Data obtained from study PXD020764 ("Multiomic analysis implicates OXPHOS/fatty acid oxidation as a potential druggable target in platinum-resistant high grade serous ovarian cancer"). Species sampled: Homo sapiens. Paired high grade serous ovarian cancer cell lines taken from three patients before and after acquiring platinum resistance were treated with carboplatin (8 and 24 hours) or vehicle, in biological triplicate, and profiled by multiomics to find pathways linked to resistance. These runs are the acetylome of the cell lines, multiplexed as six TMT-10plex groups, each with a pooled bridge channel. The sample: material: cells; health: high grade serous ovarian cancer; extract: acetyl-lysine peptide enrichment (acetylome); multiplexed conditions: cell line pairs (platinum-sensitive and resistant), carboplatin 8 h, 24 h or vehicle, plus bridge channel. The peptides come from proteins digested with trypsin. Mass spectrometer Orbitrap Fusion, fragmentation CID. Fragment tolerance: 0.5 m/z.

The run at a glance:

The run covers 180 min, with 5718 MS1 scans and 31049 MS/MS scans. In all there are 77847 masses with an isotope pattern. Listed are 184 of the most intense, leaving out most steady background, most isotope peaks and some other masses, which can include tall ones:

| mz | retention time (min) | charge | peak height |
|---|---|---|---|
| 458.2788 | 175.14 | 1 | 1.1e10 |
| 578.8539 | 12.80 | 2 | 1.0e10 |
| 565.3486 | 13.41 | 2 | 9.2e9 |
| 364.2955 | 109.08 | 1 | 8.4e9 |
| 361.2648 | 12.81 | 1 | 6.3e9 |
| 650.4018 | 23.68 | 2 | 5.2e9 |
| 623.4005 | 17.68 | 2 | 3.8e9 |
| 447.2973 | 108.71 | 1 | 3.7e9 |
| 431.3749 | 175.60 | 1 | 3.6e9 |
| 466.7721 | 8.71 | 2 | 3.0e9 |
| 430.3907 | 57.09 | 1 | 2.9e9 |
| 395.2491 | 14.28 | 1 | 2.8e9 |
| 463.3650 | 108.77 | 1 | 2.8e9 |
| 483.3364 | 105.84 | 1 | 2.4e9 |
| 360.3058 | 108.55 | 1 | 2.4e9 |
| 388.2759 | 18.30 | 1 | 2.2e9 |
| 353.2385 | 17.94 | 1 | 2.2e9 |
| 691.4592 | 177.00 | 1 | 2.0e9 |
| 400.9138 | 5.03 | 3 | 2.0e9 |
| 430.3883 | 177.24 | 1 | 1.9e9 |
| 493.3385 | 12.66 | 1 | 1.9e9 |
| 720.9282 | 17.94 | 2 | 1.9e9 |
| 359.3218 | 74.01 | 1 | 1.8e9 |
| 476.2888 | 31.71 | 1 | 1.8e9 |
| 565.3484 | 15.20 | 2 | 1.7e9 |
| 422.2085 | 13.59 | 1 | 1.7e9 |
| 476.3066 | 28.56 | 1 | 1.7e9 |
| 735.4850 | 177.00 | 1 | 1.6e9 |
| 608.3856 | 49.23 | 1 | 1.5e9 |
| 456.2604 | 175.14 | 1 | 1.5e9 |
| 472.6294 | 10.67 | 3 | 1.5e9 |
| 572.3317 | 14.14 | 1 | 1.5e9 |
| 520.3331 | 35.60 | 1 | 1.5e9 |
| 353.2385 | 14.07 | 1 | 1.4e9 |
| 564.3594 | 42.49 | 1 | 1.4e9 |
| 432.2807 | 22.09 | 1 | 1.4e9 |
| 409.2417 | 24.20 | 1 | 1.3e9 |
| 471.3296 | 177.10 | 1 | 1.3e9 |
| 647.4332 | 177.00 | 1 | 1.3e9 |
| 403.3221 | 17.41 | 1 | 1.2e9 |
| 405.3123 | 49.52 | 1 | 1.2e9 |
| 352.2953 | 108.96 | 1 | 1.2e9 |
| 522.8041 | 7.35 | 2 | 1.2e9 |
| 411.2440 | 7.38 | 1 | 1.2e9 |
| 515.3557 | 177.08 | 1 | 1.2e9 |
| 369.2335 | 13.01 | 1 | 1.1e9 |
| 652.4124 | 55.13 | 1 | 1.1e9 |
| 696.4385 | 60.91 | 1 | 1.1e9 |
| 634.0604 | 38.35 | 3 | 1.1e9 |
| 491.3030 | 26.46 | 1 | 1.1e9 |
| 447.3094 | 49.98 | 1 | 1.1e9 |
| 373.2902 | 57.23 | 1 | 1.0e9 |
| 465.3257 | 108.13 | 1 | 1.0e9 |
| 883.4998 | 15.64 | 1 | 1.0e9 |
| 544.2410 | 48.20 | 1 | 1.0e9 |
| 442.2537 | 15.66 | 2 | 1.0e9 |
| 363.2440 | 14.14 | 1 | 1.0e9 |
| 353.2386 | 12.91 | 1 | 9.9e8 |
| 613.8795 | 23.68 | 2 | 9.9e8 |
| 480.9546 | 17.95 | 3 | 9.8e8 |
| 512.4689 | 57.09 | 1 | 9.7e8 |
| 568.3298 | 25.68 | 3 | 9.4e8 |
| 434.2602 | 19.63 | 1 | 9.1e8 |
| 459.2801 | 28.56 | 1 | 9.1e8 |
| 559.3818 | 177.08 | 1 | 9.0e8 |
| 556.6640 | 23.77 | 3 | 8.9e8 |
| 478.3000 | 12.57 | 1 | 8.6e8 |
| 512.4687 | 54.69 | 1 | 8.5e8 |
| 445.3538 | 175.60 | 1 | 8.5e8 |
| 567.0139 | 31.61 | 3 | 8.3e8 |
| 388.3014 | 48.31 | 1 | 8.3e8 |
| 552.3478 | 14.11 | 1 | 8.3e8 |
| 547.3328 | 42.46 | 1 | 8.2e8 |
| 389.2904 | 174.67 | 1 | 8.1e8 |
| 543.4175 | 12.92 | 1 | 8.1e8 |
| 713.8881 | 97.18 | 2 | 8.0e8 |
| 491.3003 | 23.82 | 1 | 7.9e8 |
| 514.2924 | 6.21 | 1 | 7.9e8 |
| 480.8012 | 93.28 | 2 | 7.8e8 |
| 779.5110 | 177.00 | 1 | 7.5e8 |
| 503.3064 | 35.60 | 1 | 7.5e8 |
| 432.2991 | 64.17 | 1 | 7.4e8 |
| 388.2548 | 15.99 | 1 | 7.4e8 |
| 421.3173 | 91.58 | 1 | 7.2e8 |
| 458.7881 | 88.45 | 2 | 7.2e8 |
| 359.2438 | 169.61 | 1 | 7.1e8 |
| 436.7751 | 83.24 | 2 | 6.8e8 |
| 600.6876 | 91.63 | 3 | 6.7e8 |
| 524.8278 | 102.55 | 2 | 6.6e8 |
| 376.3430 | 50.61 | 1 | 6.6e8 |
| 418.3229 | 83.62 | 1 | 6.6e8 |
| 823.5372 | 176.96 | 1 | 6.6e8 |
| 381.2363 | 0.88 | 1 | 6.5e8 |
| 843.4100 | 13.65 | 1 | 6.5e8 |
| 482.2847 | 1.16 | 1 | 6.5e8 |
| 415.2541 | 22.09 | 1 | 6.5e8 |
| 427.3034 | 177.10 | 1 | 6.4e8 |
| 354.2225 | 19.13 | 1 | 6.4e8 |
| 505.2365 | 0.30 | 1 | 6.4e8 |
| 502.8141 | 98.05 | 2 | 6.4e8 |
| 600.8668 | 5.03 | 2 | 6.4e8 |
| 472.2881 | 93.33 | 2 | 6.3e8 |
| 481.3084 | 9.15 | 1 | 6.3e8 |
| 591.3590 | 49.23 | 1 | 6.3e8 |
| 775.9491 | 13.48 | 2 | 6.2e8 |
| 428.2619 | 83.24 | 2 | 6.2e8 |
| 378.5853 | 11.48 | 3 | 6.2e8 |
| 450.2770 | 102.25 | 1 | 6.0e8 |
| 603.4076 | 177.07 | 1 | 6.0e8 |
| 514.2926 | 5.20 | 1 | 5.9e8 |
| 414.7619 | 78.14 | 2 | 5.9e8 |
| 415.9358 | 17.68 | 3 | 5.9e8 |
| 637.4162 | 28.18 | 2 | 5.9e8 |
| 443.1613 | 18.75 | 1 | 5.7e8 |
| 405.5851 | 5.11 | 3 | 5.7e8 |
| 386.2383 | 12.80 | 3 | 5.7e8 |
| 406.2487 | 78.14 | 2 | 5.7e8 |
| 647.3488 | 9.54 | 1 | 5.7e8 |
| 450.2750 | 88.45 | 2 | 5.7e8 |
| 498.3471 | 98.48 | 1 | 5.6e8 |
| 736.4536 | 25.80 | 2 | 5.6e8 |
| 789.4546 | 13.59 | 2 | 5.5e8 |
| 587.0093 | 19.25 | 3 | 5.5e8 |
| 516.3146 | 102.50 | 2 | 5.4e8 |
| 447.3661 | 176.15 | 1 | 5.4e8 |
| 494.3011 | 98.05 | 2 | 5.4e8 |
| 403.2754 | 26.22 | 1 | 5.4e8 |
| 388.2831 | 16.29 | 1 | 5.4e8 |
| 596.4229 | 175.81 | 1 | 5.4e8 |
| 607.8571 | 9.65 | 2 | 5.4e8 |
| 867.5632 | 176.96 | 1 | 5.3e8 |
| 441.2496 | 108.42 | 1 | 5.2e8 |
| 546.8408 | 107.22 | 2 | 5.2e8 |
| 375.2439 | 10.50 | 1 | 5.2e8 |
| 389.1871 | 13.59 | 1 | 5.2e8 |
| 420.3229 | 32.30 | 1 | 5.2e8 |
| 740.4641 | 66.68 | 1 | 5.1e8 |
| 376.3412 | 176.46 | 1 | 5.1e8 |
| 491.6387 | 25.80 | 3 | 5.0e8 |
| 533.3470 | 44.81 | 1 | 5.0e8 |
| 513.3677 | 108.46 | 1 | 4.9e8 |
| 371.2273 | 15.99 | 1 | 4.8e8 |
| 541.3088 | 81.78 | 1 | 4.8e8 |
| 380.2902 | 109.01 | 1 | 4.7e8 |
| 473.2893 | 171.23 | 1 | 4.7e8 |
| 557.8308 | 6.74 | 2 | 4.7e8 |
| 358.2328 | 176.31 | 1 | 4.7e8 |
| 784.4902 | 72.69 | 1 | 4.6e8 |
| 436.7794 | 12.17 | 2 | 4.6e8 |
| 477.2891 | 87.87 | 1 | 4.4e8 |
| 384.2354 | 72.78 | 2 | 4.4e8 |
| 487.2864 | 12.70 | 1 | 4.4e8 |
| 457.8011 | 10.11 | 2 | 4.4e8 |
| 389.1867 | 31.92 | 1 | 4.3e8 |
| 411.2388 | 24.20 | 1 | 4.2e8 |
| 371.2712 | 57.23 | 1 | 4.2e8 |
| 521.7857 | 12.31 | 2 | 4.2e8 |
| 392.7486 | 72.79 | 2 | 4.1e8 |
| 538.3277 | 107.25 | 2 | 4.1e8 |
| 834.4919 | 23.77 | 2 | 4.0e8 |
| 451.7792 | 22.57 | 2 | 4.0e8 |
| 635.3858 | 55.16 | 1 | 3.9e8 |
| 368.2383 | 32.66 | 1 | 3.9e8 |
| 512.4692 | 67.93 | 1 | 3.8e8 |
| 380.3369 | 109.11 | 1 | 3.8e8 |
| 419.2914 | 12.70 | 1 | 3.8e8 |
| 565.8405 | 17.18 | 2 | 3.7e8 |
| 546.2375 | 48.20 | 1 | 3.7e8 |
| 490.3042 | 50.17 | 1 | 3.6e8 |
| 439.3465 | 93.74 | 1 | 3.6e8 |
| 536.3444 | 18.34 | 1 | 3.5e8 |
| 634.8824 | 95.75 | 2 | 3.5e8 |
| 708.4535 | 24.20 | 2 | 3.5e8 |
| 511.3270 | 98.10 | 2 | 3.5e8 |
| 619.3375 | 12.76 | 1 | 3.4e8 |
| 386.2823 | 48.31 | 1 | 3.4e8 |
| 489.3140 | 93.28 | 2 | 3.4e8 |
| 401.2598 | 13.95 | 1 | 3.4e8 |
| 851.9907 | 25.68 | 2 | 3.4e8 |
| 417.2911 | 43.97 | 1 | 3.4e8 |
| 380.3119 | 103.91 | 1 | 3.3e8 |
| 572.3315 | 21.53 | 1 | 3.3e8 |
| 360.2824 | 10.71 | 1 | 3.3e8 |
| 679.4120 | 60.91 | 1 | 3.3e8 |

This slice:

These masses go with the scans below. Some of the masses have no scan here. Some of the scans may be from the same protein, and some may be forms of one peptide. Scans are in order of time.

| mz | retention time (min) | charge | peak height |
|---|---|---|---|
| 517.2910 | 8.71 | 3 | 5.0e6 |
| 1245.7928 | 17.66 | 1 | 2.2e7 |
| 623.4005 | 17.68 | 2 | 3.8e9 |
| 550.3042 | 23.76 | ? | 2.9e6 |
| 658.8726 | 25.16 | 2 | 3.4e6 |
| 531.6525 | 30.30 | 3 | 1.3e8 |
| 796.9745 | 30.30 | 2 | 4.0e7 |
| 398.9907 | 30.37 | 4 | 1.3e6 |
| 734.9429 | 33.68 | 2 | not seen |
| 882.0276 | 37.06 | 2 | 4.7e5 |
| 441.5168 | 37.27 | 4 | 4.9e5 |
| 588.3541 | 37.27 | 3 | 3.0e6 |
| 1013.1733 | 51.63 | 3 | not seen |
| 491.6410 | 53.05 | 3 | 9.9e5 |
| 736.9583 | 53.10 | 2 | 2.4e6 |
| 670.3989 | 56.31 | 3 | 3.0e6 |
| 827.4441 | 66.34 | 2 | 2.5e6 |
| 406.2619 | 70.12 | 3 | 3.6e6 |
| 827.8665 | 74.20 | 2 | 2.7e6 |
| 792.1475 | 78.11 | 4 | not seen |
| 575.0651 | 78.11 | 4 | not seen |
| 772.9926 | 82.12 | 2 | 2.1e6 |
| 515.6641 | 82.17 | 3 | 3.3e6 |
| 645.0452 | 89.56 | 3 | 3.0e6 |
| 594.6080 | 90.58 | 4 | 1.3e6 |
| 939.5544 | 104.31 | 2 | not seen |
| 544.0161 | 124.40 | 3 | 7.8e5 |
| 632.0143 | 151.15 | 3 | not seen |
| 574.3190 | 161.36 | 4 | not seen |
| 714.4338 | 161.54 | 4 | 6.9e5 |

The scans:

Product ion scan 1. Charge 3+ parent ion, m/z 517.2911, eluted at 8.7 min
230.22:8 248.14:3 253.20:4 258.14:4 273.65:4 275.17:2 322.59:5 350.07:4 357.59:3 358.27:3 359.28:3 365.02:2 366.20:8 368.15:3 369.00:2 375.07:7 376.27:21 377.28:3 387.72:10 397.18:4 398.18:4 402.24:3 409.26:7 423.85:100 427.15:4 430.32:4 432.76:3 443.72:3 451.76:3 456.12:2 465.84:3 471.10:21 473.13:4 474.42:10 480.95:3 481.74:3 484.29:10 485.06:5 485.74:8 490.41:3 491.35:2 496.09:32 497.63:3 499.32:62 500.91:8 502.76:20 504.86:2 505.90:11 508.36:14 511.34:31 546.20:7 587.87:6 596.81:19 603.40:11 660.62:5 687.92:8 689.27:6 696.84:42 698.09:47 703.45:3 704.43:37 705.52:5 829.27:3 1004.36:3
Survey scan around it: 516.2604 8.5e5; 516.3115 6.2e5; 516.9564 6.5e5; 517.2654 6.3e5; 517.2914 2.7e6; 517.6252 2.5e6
Peak annotations: b5^2+ 423.85, y4 704.43, precursor-18^3+ 511.34, y1 376.27, b7^2+ 502.76, y8^2+ 596.81, y3 603.40, b6^2+ 474.42, b4^2+ 366.20, y4 isotope 705.52, y1 isotope 377.28, b7 1004.36
Assignment: (+229.16)-ERESDTGK(+42.01)K(+229.16)
Confidence in the match: 0.99
Runners-up: -

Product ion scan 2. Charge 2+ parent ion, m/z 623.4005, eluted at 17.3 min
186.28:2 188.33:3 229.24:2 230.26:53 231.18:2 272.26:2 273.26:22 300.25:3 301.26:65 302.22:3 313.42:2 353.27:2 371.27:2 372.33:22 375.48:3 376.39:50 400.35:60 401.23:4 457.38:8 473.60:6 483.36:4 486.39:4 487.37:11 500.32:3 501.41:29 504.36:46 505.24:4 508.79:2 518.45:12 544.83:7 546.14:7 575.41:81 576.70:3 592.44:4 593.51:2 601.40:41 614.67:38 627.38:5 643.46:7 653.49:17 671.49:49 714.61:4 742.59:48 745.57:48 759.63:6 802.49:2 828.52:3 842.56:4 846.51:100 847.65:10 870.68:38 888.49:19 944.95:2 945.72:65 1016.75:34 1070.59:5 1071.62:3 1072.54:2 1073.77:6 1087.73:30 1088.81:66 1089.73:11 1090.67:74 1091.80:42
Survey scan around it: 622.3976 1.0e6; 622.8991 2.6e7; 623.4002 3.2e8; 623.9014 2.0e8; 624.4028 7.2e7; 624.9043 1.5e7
Peak annotations: y5 846.51, y3 575.41, b1 301.26, y6 945.72, b2 400.35, y1 376.39, b4 671.49, b5 742.59, y4 745.57, y2 504.36, precursor-18^2+ 614.67, b6 870.68, b3 501.41, a1 273.26, a2 372.33, b4-18 653.49, y2-17 487.37, y5 isotope 847.65, a4 643.46, a6 842.56, y2-18 486.39, y2 isotope 505.24, b2 isotope 401.23, b3-18 483.36, a5 714.61, y5-18 828.52
Assignment: (+229.16)-AVTK(+42.01)AQK(+229.16)
Confidence in the match: 0.99
Runners-up: -

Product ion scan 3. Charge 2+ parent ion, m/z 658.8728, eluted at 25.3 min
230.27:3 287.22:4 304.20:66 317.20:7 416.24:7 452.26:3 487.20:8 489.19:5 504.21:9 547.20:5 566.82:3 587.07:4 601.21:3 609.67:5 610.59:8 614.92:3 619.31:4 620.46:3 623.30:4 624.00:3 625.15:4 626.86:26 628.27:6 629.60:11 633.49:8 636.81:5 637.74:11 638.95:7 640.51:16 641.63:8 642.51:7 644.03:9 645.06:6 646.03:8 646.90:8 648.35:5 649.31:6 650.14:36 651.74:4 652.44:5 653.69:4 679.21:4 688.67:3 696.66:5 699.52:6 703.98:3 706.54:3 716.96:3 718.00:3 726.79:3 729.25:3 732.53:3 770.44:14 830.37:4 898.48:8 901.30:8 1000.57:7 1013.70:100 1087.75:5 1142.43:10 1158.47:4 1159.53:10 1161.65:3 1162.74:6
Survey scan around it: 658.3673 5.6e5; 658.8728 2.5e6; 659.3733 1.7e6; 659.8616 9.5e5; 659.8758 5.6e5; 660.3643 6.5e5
Peak annotations: b7 1013.70, y2 304.20, precursor-18^2+ 650.14, b4-17 640.51, b5 770.44, b8 1142.43, b4-17 isotope 641.63, b3 487.20, b6 898.48, y7 901.30, b2 416.24, y8 1000.57, b1 317.20, y4 547.20, y6 830.37
Assignment: (+229.16)-SVAK(+42.01)LQDER
Confidence in the match: 0.99
Runners-up: -

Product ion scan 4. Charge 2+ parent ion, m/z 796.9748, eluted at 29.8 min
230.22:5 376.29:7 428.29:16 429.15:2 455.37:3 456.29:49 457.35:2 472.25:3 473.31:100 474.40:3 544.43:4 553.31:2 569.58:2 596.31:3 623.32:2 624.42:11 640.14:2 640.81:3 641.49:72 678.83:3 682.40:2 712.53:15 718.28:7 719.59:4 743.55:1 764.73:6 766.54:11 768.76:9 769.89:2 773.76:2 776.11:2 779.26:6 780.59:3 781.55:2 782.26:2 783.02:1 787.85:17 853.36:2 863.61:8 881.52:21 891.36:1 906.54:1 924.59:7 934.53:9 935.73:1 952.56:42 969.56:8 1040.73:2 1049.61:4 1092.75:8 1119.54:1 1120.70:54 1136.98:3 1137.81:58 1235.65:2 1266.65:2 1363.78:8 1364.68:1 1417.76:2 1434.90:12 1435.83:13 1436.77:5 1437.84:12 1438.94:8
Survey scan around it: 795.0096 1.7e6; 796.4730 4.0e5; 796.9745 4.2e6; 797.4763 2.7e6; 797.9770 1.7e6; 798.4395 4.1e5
Peak annotations: y2 473.31, y4 641.49, y9 1137.81, b9 1120.70, b2 456.29, b7 952.56, b6 881.52, precursor-18^2+ 787.85, a2 428.29, y5 712.53, b4 624.42, a5 766.54, b7-18 934.53, a9 1092.75, y7 969.56, b6-18 863.61, y1 376.29, a7 924.59, b8 1049.61, y3 544.43, a4 596.31, y2-18 455.37, y2 isotope 474.40, y8 1040.73, b3 553.31, b2 isotope 457.35
Assignment: (+229.16)-PEPAK(+42.01)SAPAPK(+229.16)
Confidence in the match: 0.99
Runners-up: -

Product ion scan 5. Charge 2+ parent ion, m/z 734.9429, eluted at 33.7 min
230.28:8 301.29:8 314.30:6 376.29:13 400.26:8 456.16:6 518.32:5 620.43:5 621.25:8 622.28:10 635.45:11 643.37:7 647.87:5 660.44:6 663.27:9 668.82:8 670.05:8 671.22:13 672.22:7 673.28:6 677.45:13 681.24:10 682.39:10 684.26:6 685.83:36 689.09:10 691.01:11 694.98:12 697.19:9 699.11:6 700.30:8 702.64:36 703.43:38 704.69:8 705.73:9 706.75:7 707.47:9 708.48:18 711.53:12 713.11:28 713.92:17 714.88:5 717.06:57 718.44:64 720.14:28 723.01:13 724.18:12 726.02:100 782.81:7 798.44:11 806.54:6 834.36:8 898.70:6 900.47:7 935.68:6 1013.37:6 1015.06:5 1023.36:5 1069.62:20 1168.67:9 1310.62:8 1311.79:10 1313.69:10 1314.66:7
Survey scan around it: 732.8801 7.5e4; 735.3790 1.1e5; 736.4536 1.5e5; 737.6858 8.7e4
Peak annotations: precursor-18^2+ 726.02, y7 1069.62, y1 376.29, y5 798.44, y4 635.45, y8 1168.67, b5 834.36, b2 400.26, b1 301.29, a4 643.37, a5 806.54, b6 935.68
Assignment: (+229.16)-AVTK(+42.01)YTSAK(+229.16)
Confidence in the match: 0.99
Runners-up: -

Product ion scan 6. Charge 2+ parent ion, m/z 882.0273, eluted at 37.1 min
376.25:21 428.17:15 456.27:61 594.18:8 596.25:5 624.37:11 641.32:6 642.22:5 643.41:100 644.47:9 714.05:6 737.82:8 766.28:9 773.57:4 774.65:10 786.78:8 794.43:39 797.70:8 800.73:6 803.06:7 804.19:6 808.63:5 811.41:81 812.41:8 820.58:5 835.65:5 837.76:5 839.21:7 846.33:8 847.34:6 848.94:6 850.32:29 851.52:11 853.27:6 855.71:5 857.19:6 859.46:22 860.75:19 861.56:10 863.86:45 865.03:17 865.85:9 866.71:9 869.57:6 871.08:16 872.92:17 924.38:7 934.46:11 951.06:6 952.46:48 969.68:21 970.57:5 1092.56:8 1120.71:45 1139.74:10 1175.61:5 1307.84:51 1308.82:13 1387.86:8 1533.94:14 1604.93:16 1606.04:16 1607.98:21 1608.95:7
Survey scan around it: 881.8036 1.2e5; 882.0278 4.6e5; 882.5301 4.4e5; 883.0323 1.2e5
Relative to scan 4, this peptide measures about 170.11 Da heavier. The peaks in common include scan 4's b7, b9 and y1. Moved by the same mass: scan 4's b4 to 794.43 (b5 here), y2 to 643.41 (y3 here), y4 to 811.41 (y5 here).
Peak annotations: y3 643.41, y5 811.41, b7 952.46, b9 1120.71, b5 794.43, y7 969.68, y1 376.25, precursor-18^2+ 872.92, b7-18 934.46, y3 isotope 644.47, a9 1092.56, b11 1387.86, y5 isotope 812.41, y7 isotope 970.57
Assignment: (+42.01)-PEPAK(+229.16)SAPAPK(+42.01)K(+229.16)
Confidence in the match: 0.98
Runners-up: -

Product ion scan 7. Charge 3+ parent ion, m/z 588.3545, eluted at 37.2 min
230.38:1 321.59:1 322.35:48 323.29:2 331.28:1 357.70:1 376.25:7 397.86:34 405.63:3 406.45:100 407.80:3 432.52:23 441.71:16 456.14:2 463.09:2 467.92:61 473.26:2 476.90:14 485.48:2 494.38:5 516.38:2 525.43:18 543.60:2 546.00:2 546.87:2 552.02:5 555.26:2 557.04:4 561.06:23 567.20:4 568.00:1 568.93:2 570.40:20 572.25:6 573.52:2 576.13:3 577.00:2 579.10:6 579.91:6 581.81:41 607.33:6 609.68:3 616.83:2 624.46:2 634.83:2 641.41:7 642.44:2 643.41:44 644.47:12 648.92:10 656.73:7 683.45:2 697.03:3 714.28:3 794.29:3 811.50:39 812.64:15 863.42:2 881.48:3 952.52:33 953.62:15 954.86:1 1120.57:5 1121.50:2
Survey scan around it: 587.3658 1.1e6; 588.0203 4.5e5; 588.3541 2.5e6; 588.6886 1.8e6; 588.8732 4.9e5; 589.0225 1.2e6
Same neutral mass as scan 6, at another charge and at about the same time. Shared peaks include scan 6's b7, b9, y1, y3 and y5.
Peak annotations: y5^2+ 406.45, b7-18^2+ 467.92, y3^2+ 322.35, y3 643.41, y5 811.50, b5^2+ 397.86, b7 952.52, b9^2+ 561.06, b6-18^2+ 432.52, b8^2+ 525.43, y6^2+ or b6^2+ 441.71, b7 isotope 953.62, b7^2+ 476.90, y3 isotope 644.47, y1 376.25, b9 1120.57, y4 714.28, b6 881.48, b9 isotope 1121.50
Assignment: (+42.01)-PEPAK(+229.16)SAPAPK(+42.01)K(+229.16)
Confidence in the match: 0.99
Runners-up: -

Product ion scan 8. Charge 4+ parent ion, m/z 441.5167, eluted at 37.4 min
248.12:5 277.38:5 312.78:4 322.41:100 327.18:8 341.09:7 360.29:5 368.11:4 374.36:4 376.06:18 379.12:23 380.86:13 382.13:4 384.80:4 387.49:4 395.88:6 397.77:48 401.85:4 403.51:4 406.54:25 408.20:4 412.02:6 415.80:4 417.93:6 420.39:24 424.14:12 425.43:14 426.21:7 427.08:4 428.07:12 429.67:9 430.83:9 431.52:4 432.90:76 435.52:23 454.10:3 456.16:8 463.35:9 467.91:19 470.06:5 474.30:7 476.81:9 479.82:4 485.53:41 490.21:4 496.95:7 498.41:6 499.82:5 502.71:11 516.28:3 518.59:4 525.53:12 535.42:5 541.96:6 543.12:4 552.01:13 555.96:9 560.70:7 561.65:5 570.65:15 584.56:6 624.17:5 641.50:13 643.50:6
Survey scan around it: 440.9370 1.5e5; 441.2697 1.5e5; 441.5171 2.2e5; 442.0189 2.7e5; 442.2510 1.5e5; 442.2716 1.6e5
Same neutral mass as scan 7, in a different charge state and at about the same time. The peaks in common include that scan's b5^2+, b8^2+, y3 and y3^2+.
Peak annotations: y3^2+ 322.41, b5^2+ 397.77, y7^2+ 485.53, b7-18^2+ 467.91, b9-18^2+ 552.01, b8^2+ 525.53, y3 643.50
Assignment: (+42.01)-PEPAK(+229.16)SAPAPK(+42.01)K(+229.16)
Confidence in the match: 0.75
Runners-up: -

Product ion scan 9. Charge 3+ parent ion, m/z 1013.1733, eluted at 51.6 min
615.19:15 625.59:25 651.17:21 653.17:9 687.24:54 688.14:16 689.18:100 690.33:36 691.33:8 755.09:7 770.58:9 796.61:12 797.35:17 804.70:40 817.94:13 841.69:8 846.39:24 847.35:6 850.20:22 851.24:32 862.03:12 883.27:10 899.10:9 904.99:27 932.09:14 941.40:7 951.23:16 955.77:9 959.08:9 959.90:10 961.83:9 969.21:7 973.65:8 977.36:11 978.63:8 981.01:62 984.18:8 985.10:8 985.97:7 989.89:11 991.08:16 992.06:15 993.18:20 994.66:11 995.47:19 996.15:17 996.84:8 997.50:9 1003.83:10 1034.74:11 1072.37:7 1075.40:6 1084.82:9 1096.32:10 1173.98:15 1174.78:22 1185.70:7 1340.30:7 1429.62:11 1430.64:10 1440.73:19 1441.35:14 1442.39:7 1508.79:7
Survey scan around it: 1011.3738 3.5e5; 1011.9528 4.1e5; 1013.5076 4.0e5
Peak annotations: y10^2+ 804.70, y6^2+ 625.59, b5 846.39, y11^2+ 862.03, b10 1429.62, y15^2+ 1096.32, b10 isotope 1430.64, b15^2+ 959.08, y4-18 973.65, y9^2+ 755.09, b7 1072.37, y9 1508.79, b8 1185.70, b5 isotope 847.35
Assignment: (+229.16)-ESN(+0.98)DK(+42.01)PEIEDVGSDEEEEK(+229.16)K(+229.16) isolated at M+1
Confidence in the match: 0.25
Runners-up: -

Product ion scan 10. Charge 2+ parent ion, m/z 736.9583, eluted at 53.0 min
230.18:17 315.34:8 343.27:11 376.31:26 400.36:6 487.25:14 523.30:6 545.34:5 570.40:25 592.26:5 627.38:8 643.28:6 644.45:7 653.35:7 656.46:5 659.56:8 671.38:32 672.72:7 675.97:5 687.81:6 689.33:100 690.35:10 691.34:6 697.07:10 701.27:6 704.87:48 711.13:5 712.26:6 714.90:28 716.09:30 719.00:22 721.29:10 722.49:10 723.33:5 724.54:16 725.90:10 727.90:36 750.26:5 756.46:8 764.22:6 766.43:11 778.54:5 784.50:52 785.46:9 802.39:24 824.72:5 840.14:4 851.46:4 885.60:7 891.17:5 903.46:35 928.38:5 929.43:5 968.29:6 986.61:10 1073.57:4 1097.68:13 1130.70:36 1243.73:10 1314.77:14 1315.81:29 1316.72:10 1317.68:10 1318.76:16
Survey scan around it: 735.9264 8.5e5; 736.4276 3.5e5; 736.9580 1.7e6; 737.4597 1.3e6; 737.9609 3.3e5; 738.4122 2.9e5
Peak annotations: y4 689.33, b5 784.50, precursor-18^2+ 727.90, y8 1130.70, y6 903.46, b4 671.38, y1 376.31, b3 570.40, y5 802.39, y2-18 487.25, b8 1097.68, b1 343.27, b5-18 766.43, y4 isotope 690.35, a5 756.46, a1 315.34, y6-18 885.60, b4-18 653.35, b2 400.36, y3 592.26, y7 1073.57
Assignment: (+229.16)-IGK(+42.01)TLPSEK(+229.16)
Confidence in the match: 0.99
Runners-up: -

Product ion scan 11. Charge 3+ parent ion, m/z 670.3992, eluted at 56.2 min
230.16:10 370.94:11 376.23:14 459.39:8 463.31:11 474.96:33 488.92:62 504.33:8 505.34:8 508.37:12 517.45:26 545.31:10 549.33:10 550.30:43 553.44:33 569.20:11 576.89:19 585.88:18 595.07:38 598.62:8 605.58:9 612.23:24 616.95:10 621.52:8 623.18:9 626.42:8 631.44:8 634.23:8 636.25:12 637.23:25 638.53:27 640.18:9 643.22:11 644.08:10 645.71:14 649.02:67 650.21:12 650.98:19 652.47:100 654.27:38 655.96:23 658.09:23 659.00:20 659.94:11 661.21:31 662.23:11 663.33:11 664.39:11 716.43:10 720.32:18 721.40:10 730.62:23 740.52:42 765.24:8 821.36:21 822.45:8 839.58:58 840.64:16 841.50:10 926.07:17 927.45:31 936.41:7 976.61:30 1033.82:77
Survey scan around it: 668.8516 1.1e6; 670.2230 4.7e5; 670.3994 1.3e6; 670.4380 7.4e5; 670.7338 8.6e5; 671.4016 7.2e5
Peak annotations: b6^2+ 488.92, b5 839.58, y3 550.30, b4 740.52, b8^2+ 595.07, b6 976.61, y8^2+ 517.45, b11^2+ 730.62, y6 821.36, y9^2+ or b8-18^2+ 585.88, y5 720.32, b5 isotope 840.64, b9^2+ 645.71, y1 376.23, b4^2+ 370.94, y4 663.33, y2 463.31, y5 isotope 721.40, y10-18^2+ 626.42, y7 936.41
Assignment: (+229.16)-VLK(+42.01)QVHPDTGISSK(+229.16)
Confidence in the match: 0.99
Runners-up: -

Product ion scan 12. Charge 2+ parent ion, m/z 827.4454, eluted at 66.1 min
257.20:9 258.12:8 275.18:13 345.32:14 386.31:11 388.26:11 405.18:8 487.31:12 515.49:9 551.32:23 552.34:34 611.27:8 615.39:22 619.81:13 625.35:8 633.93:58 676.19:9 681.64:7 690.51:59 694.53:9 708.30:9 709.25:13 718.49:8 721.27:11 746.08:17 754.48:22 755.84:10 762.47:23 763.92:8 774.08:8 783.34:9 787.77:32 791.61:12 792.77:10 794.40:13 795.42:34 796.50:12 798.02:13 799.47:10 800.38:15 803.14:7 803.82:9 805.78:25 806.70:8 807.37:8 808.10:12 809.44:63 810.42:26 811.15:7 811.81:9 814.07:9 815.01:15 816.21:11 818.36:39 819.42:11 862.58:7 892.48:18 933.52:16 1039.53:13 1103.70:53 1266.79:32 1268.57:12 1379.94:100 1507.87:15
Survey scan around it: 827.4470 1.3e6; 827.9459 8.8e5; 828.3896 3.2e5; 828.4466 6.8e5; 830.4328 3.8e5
Peak annotations: b10 1379.94, b10^2+ 690.51, b9^2+ 633.93, b8 1103.70, precursor-18^2+ 818.36, b8^2+ 552.34, b9 1266.79, y4 551.32, b5 762.47, b11^2+ 754.48, b4 615.39, y7 892.48, b7 933.52, b11 1507.87, y2 275.18, y8 1039.53, y10 1268.57, b3 487.31, y3 388.26, y5 721.27, b2 386.31, y2-18 257.20
Assignment: (+229.16)-GVTQFGNK(+42.01)YIQQ
Confidence in the match: 0.99
Runners-up: -

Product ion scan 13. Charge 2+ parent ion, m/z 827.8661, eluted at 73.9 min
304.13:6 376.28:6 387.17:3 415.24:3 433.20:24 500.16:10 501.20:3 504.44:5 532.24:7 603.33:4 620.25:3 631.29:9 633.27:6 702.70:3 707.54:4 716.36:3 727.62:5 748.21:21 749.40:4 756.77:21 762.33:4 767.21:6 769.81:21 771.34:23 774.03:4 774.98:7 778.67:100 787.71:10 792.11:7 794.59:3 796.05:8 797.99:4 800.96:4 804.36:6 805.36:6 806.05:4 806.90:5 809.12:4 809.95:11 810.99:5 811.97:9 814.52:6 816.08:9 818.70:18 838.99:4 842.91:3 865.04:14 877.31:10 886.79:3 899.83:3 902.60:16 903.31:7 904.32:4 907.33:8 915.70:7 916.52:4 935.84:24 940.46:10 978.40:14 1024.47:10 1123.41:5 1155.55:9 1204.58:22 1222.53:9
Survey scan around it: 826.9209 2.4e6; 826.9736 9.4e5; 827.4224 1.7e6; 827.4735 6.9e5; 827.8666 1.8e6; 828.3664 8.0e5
Peak annotations: b6 778.67, y3 433.20, y12^2+ 771.34, b10-18 1204.58, y6 748.21, precursor-18^2+ 818.70, y7 877.31, y8 1024.47, b4 500.16, y9 1155.55, b5 631.29, b10 1222.53, b7 907.33, y4 532.24, y2 304.13, y5 633.27, b9 1123.41, y6 isotope 749.40, a5 603.33, b4 isotope 501.20, y3-18 415.24
Assignment: (+42.01)-ASK(+42.01)EMFEDTVEER
Confidence in the match: 0.99
Runners-up: -

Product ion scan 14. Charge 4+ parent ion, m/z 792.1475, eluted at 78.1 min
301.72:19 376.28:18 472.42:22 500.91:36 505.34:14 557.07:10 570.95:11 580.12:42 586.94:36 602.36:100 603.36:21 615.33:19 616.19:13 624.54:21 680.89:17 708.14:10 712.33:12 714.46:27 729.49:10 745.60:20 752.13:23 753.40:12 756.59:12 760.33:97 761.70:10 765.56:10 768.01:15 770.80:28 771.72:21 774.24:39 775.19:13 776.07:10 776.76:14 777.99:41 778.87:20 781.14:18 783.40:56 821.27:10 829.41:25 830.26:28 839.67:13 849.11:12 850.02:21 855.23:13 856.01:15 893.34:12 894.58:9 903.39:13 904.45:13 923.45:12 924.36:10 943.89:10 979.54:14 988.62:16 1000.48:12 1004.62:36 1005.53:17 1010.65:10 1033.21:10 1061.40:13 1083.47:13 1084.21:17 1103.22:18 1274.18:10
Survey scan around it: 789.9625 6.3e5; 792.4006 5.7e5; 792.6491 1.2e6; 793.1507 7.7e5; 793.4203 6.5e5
Peak annotations: y3 602.36, y9^2+ 580.12, y7^2+ 500.91, b17^2+ 1004.62, b5 714.46, b6 829.41, y6^2+ 472.42, b10^2+ 624.54, y3 isotope 603.36, b12^2+ 745.60, b4 615.33, y3^2+ 301.72, b20-18^2+ 1103.22, y1 376.28, b11^2+ 680.89, y17^2+ 988.62, y2 505.34, y15^2+ or b15-18^2+ 903.39, b19^2+ or y8-18 1083.47, y7 1000.48, b18^2+ 1033.21
Assignment: (+229.16)-ASGK(+42.01)VDPTYGLESSC(+57.02)IAGTGPDEPEK(+229.16)
Confidence in the match: 0.99
Runners-up: -

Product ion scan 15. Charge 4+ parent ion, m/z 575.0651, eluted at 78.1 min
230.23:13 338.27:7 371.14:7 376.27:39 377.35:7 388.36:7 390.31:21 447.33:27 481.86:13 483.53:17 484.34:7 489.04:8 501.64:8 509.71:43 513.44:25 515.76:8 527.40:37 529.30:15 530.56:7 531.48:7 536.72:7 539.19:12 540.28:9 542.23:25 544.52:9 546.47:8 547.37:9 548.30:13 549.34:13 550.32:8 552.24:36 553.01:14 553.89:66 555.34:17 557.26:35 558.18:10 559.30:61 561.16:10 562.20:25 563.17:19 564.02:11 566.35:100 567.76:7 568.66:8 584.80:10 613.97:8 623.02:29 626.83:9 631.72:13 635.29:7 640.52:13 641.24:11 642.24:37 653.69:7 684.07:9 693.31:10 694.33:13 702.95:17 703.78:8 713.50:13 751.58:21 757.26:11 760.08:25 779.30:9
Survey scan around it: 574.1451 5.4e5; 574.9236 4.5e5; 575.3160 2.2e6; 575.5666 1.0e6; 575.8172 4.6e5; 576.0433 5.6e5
Peak annotations: y8^2+ 566.35, y7^2+ 509.71, y1 376.27, b6^2+ 527.40, b3 642.24, y9^2+ 623.02, b5^2+ 447.33, y2 513.44, y11^2+ 760.08, b4^2+ 390.31, y10^2+ 702.95, b2 529.30, b8^2+ 640.52, b10^2+ or b4 779.30, y1 isotope 377.35, a1 388.36
Assignment: (+229.16)-WILHNC(+57.02)IIYNGGNHK(+229.16)
Confidence in the match: 0.99
Runners-up: -

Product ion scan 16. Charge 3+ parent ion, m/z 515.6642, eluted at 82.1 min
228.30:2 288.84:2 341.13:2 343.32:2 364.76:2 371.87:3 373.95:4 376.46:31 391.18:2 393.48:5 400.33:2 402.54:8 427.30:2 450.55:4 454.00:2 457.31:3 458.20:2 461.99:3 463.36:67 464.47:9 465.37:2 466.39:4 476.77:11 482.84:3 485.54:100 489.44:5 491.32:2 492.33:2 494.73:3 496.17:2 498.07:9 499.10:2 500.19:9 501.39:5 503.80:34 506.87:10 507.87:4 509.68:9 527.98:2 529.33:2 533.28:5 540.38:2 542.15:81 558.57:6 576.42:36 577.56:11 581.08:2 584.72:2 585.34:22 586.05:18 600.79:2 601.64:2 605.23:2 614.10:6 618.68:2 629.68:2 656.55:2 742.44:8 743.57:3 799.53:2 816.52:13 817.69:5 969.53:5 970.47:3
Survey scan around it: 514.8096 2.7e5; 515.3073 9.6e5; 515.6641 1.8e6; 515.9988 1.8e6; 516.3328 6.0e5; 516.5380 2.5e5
Peak annotations: b7^2+ 485.54, b8^2+ 542.15, y2 463.36, y3 576.42, y1 376.46, b9^2+ 585.34, b7-17^2+ or b7-18^2+ 476.77, y3 isotope 577.56, y2 isotope 464.47, precursor-18^3+ 509.68, b5 742.44, y5^2+ 402.54, b7 969.53, y6^2+ 466.39, b5 isotope 743.57, b7 isotope 970.47, b5^2+ 371.87, b6 799.53, b6^2+ 400.33
Assignment: (+229.16)-ISALQGK(+42.01)LSK(+229.16)
Confidence in the match: 0.99
Runners-up: -

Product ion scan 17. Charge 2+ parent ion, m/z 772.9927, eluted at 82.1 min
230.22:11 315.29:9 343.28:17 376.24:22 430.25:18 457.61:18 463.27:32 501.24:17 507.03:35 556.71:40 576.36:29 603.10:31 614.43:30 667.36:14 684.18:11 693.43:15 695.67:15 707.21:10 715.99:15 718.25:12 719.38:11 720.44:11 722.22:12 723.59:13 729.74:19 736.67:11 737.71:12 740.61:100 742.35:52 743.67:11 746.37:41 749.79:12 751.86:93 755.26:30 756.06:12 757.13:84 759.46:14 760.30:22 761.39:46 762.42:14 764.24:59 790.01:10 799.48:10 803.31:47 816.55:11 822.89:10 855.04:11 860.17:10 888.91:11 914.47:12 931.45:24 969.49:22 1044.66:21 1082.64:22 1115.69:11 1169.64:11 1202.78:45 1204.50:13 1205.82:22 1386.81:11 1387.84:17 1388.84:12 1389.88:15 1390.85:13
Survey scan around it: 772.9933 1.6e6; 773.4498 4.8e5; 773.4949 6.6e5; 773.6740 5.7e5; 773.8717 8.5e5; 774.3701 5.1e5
Same neutral mass as scan 16, at another charge and at about the same time. Recurring here: scan 16's b5, b6, b7, y1, y2 and y3.
Peak annotations: precursor-18^2+ 764.24, b5 742.35, y5 803.31, y9 1202.78, y4 746.37, y2 463.27, b4 614.43, y3 576.36, y6 931.45, y1 376.24, b7 969.49, b8 1082.64, y7 1044.66, b2 430.25, b3 501.24, b1 343.28, y6-17 914.47, y8 1115.69, b9 1169.64, b6 799.48, a1 315.29
Assignment: (+229.16)-ISALQGK(+42.01)LSK(+229.16)
Confidence in the match: 0.99
Runners-up: -

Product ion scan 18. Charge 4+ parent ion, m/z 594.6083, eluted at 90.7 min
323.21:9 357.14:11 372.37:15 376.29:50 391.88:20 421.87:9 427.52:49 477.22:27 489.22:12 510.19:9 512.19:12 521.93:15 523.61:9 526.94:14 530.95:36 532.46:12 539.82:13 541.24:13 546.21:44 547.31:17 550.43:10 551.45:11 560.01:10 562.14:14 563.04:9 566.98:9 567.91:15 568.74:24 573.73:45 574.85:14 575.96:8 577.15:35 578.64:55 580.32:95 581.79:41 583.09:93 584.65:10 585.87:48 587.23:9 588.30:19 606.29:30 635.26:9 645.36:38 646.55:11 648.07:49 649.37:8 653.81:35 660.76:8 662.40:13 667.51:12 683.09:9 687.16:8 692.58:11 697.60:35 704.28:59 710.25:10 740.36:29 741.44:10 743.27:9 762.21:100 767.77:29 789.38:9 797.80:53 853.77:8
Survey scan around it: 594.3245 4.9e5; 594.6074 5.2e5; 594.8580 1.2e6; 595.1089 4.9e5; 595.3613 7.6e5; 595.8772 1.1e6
Peak annotations: b11^2+ 762.21, b12^2+ 797.80, y1 376.29, b9^2+ 648.07, y2 546.21, y3 645.36, b10^2+ 697.60, y2 isotope 547.31, b4^2+ 372.37, b7^2+ 526.94, y9^2+ 662.40, y3 isotope 646.55, b4 743.27, b5^2+ 421.87
Assignment: (+229.16)-VREEVPLELVEAHVK(+42.01)K(+229.16)
Confidence in the match: 0.99
Runners-up: -

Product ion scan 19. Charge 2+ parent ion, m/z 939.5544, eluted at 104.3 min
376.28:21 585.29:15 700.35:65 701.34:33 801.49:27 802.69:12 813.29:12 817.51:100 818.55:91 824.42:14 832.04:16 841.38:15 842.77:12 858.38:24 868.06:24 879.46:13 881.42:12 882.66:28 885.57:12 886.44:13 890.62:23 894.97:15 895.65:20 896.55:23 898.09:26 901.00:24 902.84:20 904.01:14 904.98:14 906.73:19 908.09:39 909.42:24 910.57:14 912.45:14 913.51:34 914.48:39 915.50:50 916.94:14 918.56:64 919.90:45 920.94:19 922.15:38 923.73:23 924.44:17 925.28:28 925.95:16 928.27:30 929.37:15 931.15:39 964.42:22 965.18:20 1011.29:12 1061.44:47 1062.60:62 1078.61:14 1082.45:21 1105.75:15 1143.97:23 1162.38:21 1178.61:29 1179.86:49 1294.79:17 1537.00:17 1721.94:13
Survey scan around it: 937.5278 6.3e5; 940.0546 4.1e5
Peak annotations: y5 817.51, b4 700.35, b7 1061.44, b6 914.48, b4 isotope 701.34, y8 1178.61, b5 801.49, b6-18 896.55, y6 964.42, y1 376.28, b3 585.29
Assignment: (+229.16)-LLEDTLFPSSK(+42.01)K(+229.16)
Confidence in the match: 0.99
Runners-up: -

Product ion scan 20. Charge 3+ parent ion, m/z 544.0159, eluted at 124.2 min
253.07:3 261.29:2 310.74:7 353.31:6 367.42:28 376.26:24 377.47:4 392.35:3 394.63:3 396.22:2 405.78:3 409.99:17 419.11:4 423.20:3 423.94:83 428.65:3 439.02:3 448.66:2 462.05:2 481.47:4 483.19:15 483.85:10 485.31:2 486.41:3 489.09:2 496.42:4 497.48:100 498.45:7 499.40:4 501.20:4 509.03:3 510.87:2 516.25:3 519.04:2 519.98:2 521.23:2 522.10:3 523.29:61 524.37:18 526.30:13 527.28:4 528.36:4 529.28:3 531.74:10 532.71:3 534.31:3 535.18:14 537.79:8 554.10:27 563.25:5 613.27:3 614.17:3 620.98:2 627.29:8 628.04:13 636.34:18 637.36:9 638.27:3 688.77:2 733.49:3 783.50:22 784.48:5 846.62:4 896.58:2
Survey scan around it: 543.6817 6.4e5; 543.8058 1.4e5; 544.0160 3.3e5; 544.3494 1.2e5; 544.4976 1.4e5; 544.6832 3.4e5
Peak annotations: b7^2+ 497.48, b6^2+ 423.94, y2 523.29, b5^2+ 367.42, b8^2+ 554.10, y1 376.26, y4 783.50, y2 isotope 524.37, y3 636.34, y3 isotope 637.36, b9^2+ 627.29, y4 isotope 784.48, b3 563.25, b6 846.62, b5 733.49, y5 896.58
Assignment: (+229.16)-PVHGLIFLFK(+229.16) isolated at M+1
Confidence in the match: 0.90
Runners-up: -

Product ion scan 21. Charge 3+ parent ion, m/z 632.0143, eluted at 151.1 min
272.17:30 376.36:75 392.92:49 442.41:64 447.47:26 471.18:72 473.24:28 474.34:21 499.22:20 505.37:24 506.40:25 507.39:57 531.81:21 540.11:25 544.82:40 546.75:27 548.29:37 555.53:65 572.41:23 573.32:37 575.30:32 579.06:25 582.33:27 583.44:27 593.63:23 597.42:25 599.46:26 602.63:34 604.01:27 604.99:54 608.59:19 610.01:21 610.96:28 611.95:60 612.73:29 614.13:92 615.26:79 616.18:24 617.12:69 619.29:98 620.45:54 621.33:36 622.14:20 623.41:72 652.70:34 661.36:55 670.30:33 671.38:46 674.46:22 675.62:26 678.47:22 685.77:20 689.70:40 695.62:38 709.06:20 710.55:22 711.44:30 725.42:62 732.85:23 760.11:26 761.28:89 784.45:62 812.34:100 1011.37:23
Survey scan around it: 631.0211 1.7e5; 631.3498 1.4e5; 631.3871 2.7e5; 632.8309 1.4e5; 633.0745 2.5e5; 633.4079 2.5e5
Peak annotations: b14^2+ 812.34, b13^2+ 761.28, b8^2+ 471.18, y10^2+ 555.53, b6 784.45, b5 671.38, y2 272.17, b11^2+ 675.62, y9^2+ 506.40, y9 1011.37, b12^2+ 732.85
Assignment: (+229.16)-GISALIVGFDFDGTPR
Confidence in the match: 0.70
Runners-up: -

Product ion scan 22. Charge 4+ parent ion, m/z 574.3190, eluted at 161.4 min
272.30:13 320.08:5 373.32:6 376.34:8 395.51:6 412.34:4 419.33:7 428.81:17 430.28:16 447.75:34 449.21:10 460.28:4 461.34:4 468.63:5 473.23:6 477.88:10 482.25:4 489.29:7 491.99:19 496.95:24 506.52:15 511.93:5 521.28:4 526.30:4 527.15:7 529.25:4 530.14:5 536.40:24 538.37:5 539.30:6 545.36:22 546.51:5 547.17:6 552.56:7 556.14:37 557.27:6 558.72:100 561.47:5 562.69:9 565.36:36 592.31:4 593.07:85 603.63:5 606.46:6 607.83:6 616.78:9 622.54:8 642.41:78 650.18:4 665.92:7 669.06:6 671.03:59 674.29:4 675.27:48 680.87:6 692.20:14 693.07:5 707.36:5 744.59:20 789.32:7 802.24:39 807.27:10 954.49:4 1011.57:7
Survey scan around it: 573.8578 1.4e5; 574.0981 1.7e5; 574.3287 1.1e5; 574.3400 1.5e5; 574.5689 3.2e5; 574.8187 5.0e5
Peak annotations: b9^2+ 593.07, b10^2+ 642.41, b11^2+ 671.03, b13^2+ 802.24, y10^2+ 556.14, b8^2+ 536.40, y5 545.36, b12^2+ 744.59, y4 430.28, y9^2+ 506.52, y6 692.20, y2 272.30, y7 807.27, y8^2+ 477.88, y9 1011.57, y3 373.32, y12^2+ 669.06, y5 isotope 546.51, y6 isotope 693.07, y4-18 412.34, y8 954.49
Assignment: (+229.16)-RPFGISALIVGFDFDGTPR
Confidence in the match: 0.99
Runners-up: -

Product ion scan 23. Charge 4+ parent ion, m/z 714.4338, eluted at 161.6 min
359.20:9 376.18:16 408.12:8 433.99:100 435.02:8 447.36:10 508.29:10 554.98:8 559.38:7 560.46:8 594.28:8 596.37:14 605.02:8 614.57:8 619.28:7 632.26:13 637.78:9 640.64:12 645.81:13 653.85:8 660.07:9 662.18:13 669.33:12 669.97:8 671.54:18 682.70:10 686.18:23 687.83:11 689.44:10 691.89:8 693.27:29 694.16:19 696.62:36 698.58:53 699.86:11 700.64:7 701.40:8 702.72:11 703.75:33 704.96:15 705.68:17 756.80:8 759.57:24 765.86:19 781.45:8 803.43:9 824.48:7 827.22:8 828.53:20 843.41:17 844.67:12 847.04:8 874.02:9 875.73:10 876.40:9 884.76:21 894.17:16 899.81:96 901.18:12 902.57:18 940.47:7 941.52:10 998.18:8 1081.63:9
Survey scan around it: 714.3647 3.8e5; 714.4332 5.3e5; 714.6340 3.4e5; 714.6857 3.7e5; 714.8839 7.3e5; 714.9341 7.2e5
Peak annotations: b17^3+ 703.75, y6 843.41, y1 376.18, b4 632.26, y4 689.44, y2 447.36, y1-17 359.20, y10^2+ 669.97, y3 560.46, y21^3+ 847.04, b8^2+ 559.38
Assignment: (+229.16)-STITSREIQTAVRLLLPGELAK(+229.16)
Confidence in the match: 0.98
Runners-up: -

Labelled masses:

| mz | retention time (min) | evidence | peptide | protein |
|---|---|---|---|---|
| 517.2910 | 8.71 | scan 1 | (+229.16)-ERESDTGK(+42.01)K(+229.16) | SMARCC1 |
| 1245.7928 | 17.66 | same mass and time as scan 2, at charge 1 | (+229.16)-AVTK(+42.01)AQK(+229.16) | H2BC11 (or a close relative) |
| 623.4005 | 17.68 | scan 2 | (+229.16)-AVTK(+42.01)AQK(+229.16) | H2BC11 (or a close relative) |
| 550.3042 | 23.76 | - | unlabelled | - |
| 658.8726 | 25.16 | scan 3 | (+229.16)-SVAK(+42.01)LQDER | PSMA7 (or a close relative) |
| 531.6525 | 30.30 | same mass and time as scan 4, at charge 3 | (+229.16)-PEPAK(+42.01)SAPAPK(+229.16) | H2BC11 (or a close relative) |
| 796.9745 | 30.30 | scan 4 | (+229.16)-PEPAK(+42.01)SAPAPK(+229.16) | H2BC11 (or a close relative) |
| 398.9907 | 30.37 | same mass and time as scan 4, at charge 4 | (+229.16)-PEPAK(+42.01)SAPAPK(+229.16) | H2BC11 (or a close relative) |
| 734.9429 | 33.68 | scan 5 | (+229.16)-AVTK(+42.01)YTSAK(+229.16) | H2BC11 (or a close relative) |
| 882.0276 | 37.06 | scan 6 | (+42.01)-PEPAK(+229.16)SAPAPK(+42.01)K(+229.16) | H2BC11 (or a close relative) |
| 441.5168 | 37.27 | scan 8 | (+42.01)-PEPAK(+229.16)SAPAPK(+42.01)K(+229.16) (uncertain) | H2BC11 (or a close relative), if the peptide is right |
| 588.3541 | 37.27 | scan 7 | (+42.01)-PEPAK(+229.16)SAPAPK(+42.01)K(+229.16) | H2BC11 (or a close relative) |
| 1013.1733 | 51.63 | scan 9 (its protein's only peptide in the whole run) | (+229.16)-ESN(+0.98)DK(+42.01)PEIEDVGSDEEEEK(+229.16)K(+229.16) isolated at M+1 (only a guess) | HSP90AA5P, if the peptide is right (rests on one peptide) |
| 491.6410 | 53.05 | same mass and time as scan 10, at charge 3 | (+229.16)-IGK(+42.01)TLPSEK(+229.16) | ZNF638 |
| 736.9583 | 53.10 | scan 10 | (+229.16)-IGK(+42.01)TLPSEK(+229.16) | ZNF638 |
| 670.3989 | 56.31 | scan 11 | (+229.16)-VLK(+42.01)QVHPDTGISSK(+229.16) | H2BC11 (or a close relative) |
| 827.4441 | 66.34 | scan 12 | (+229.16)-GVTQFGNK(+42.01)YIQQ | NUDT21 |
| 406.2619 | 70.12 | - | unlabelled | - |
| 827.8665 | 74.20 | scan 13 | (+42.01)-ASK(+42.01)EMFEDTVEER | RBBP7 |
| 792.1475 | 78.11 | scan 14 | (+229.16)-ASGK(+42.01)VDPTYGLESSC(+57.02)IAGTGPDEPEK(+229.16) | SMARCC1 |
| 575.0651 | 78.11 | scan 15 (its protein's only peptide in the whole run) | (+229.16)-WILHNC(+57.02)IIYNGGNHK(+229.16) | ZMYND8 (rests on one peptide) |
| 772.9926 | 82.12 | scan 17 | (+229.16)-ISALQGK(+42.01)LSK(+229.16) | ZNF638 |
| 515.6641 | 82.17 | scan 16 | (+229.16)-ISALQGK(+42.01)LSK(+229.16) | ZNF638 |
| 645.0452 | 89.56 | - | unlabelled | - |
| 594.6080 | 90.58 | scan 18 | (+229.16)-VREEVPLELVEAHVK(+42.01)K(+229.16) | SMARCC1 |
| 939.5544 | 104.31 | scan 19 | (+229.16)-LLEDTLFPSSK(+42.01)K(+229.16) | CHAMP1 |
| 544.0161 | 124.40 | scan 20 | (+229.16)-PVHGLIFLFK(+229.16) isolated at M+1 | UCHL5 |
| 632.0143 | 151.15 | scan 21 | (+229.16)-GISALIVGFDFDGTPR (uncertain) | PSMA7, if the peptide is right |
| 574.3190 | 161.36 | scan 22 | (+229.16)-RPFGISALIVGFDFDGTPR | PSMA7 |
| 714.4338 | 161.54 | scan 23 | (+229.16)-STITSREIQTAVRLLLPGELAK(+229.16) | H2BC11 (or a close relative) |

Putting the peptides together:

- Scans 1, 14 and 18: 3 peptides of SWI/SNF complex subunit SMARCC1 (SMARCC1, Q92922). These scans cover residues 725-740, 747-772 and 847-855 of its 1105 residues.
- Scans 2, 4, 5, 6, 7, 11 and 23: 6 peptides of Histone H2B type 1-J (H2BC11, P06899). These scans cover residues 2-13, 18-24, 45-58, 88-109 and 118-126 of its 126 residues. Each could also come from a close relative. Scan 8 may belong here too.
- Scans 3 and 22: 2 peptides of Proteasome subunit alpha type-7 (PSMA7, O14818). These scans cover residues 49-57 and 125-143 of its 248 residues. 1 of the peptides could also come from a close relative. Scan 21 may belong here too.
- Scans 10, 16 and 17: 2 peptides of Zinc finger protein 638 (ZNF638, Q14966). These scans cover residues 1471-1480 and 1858-1866 of its 1978 residues.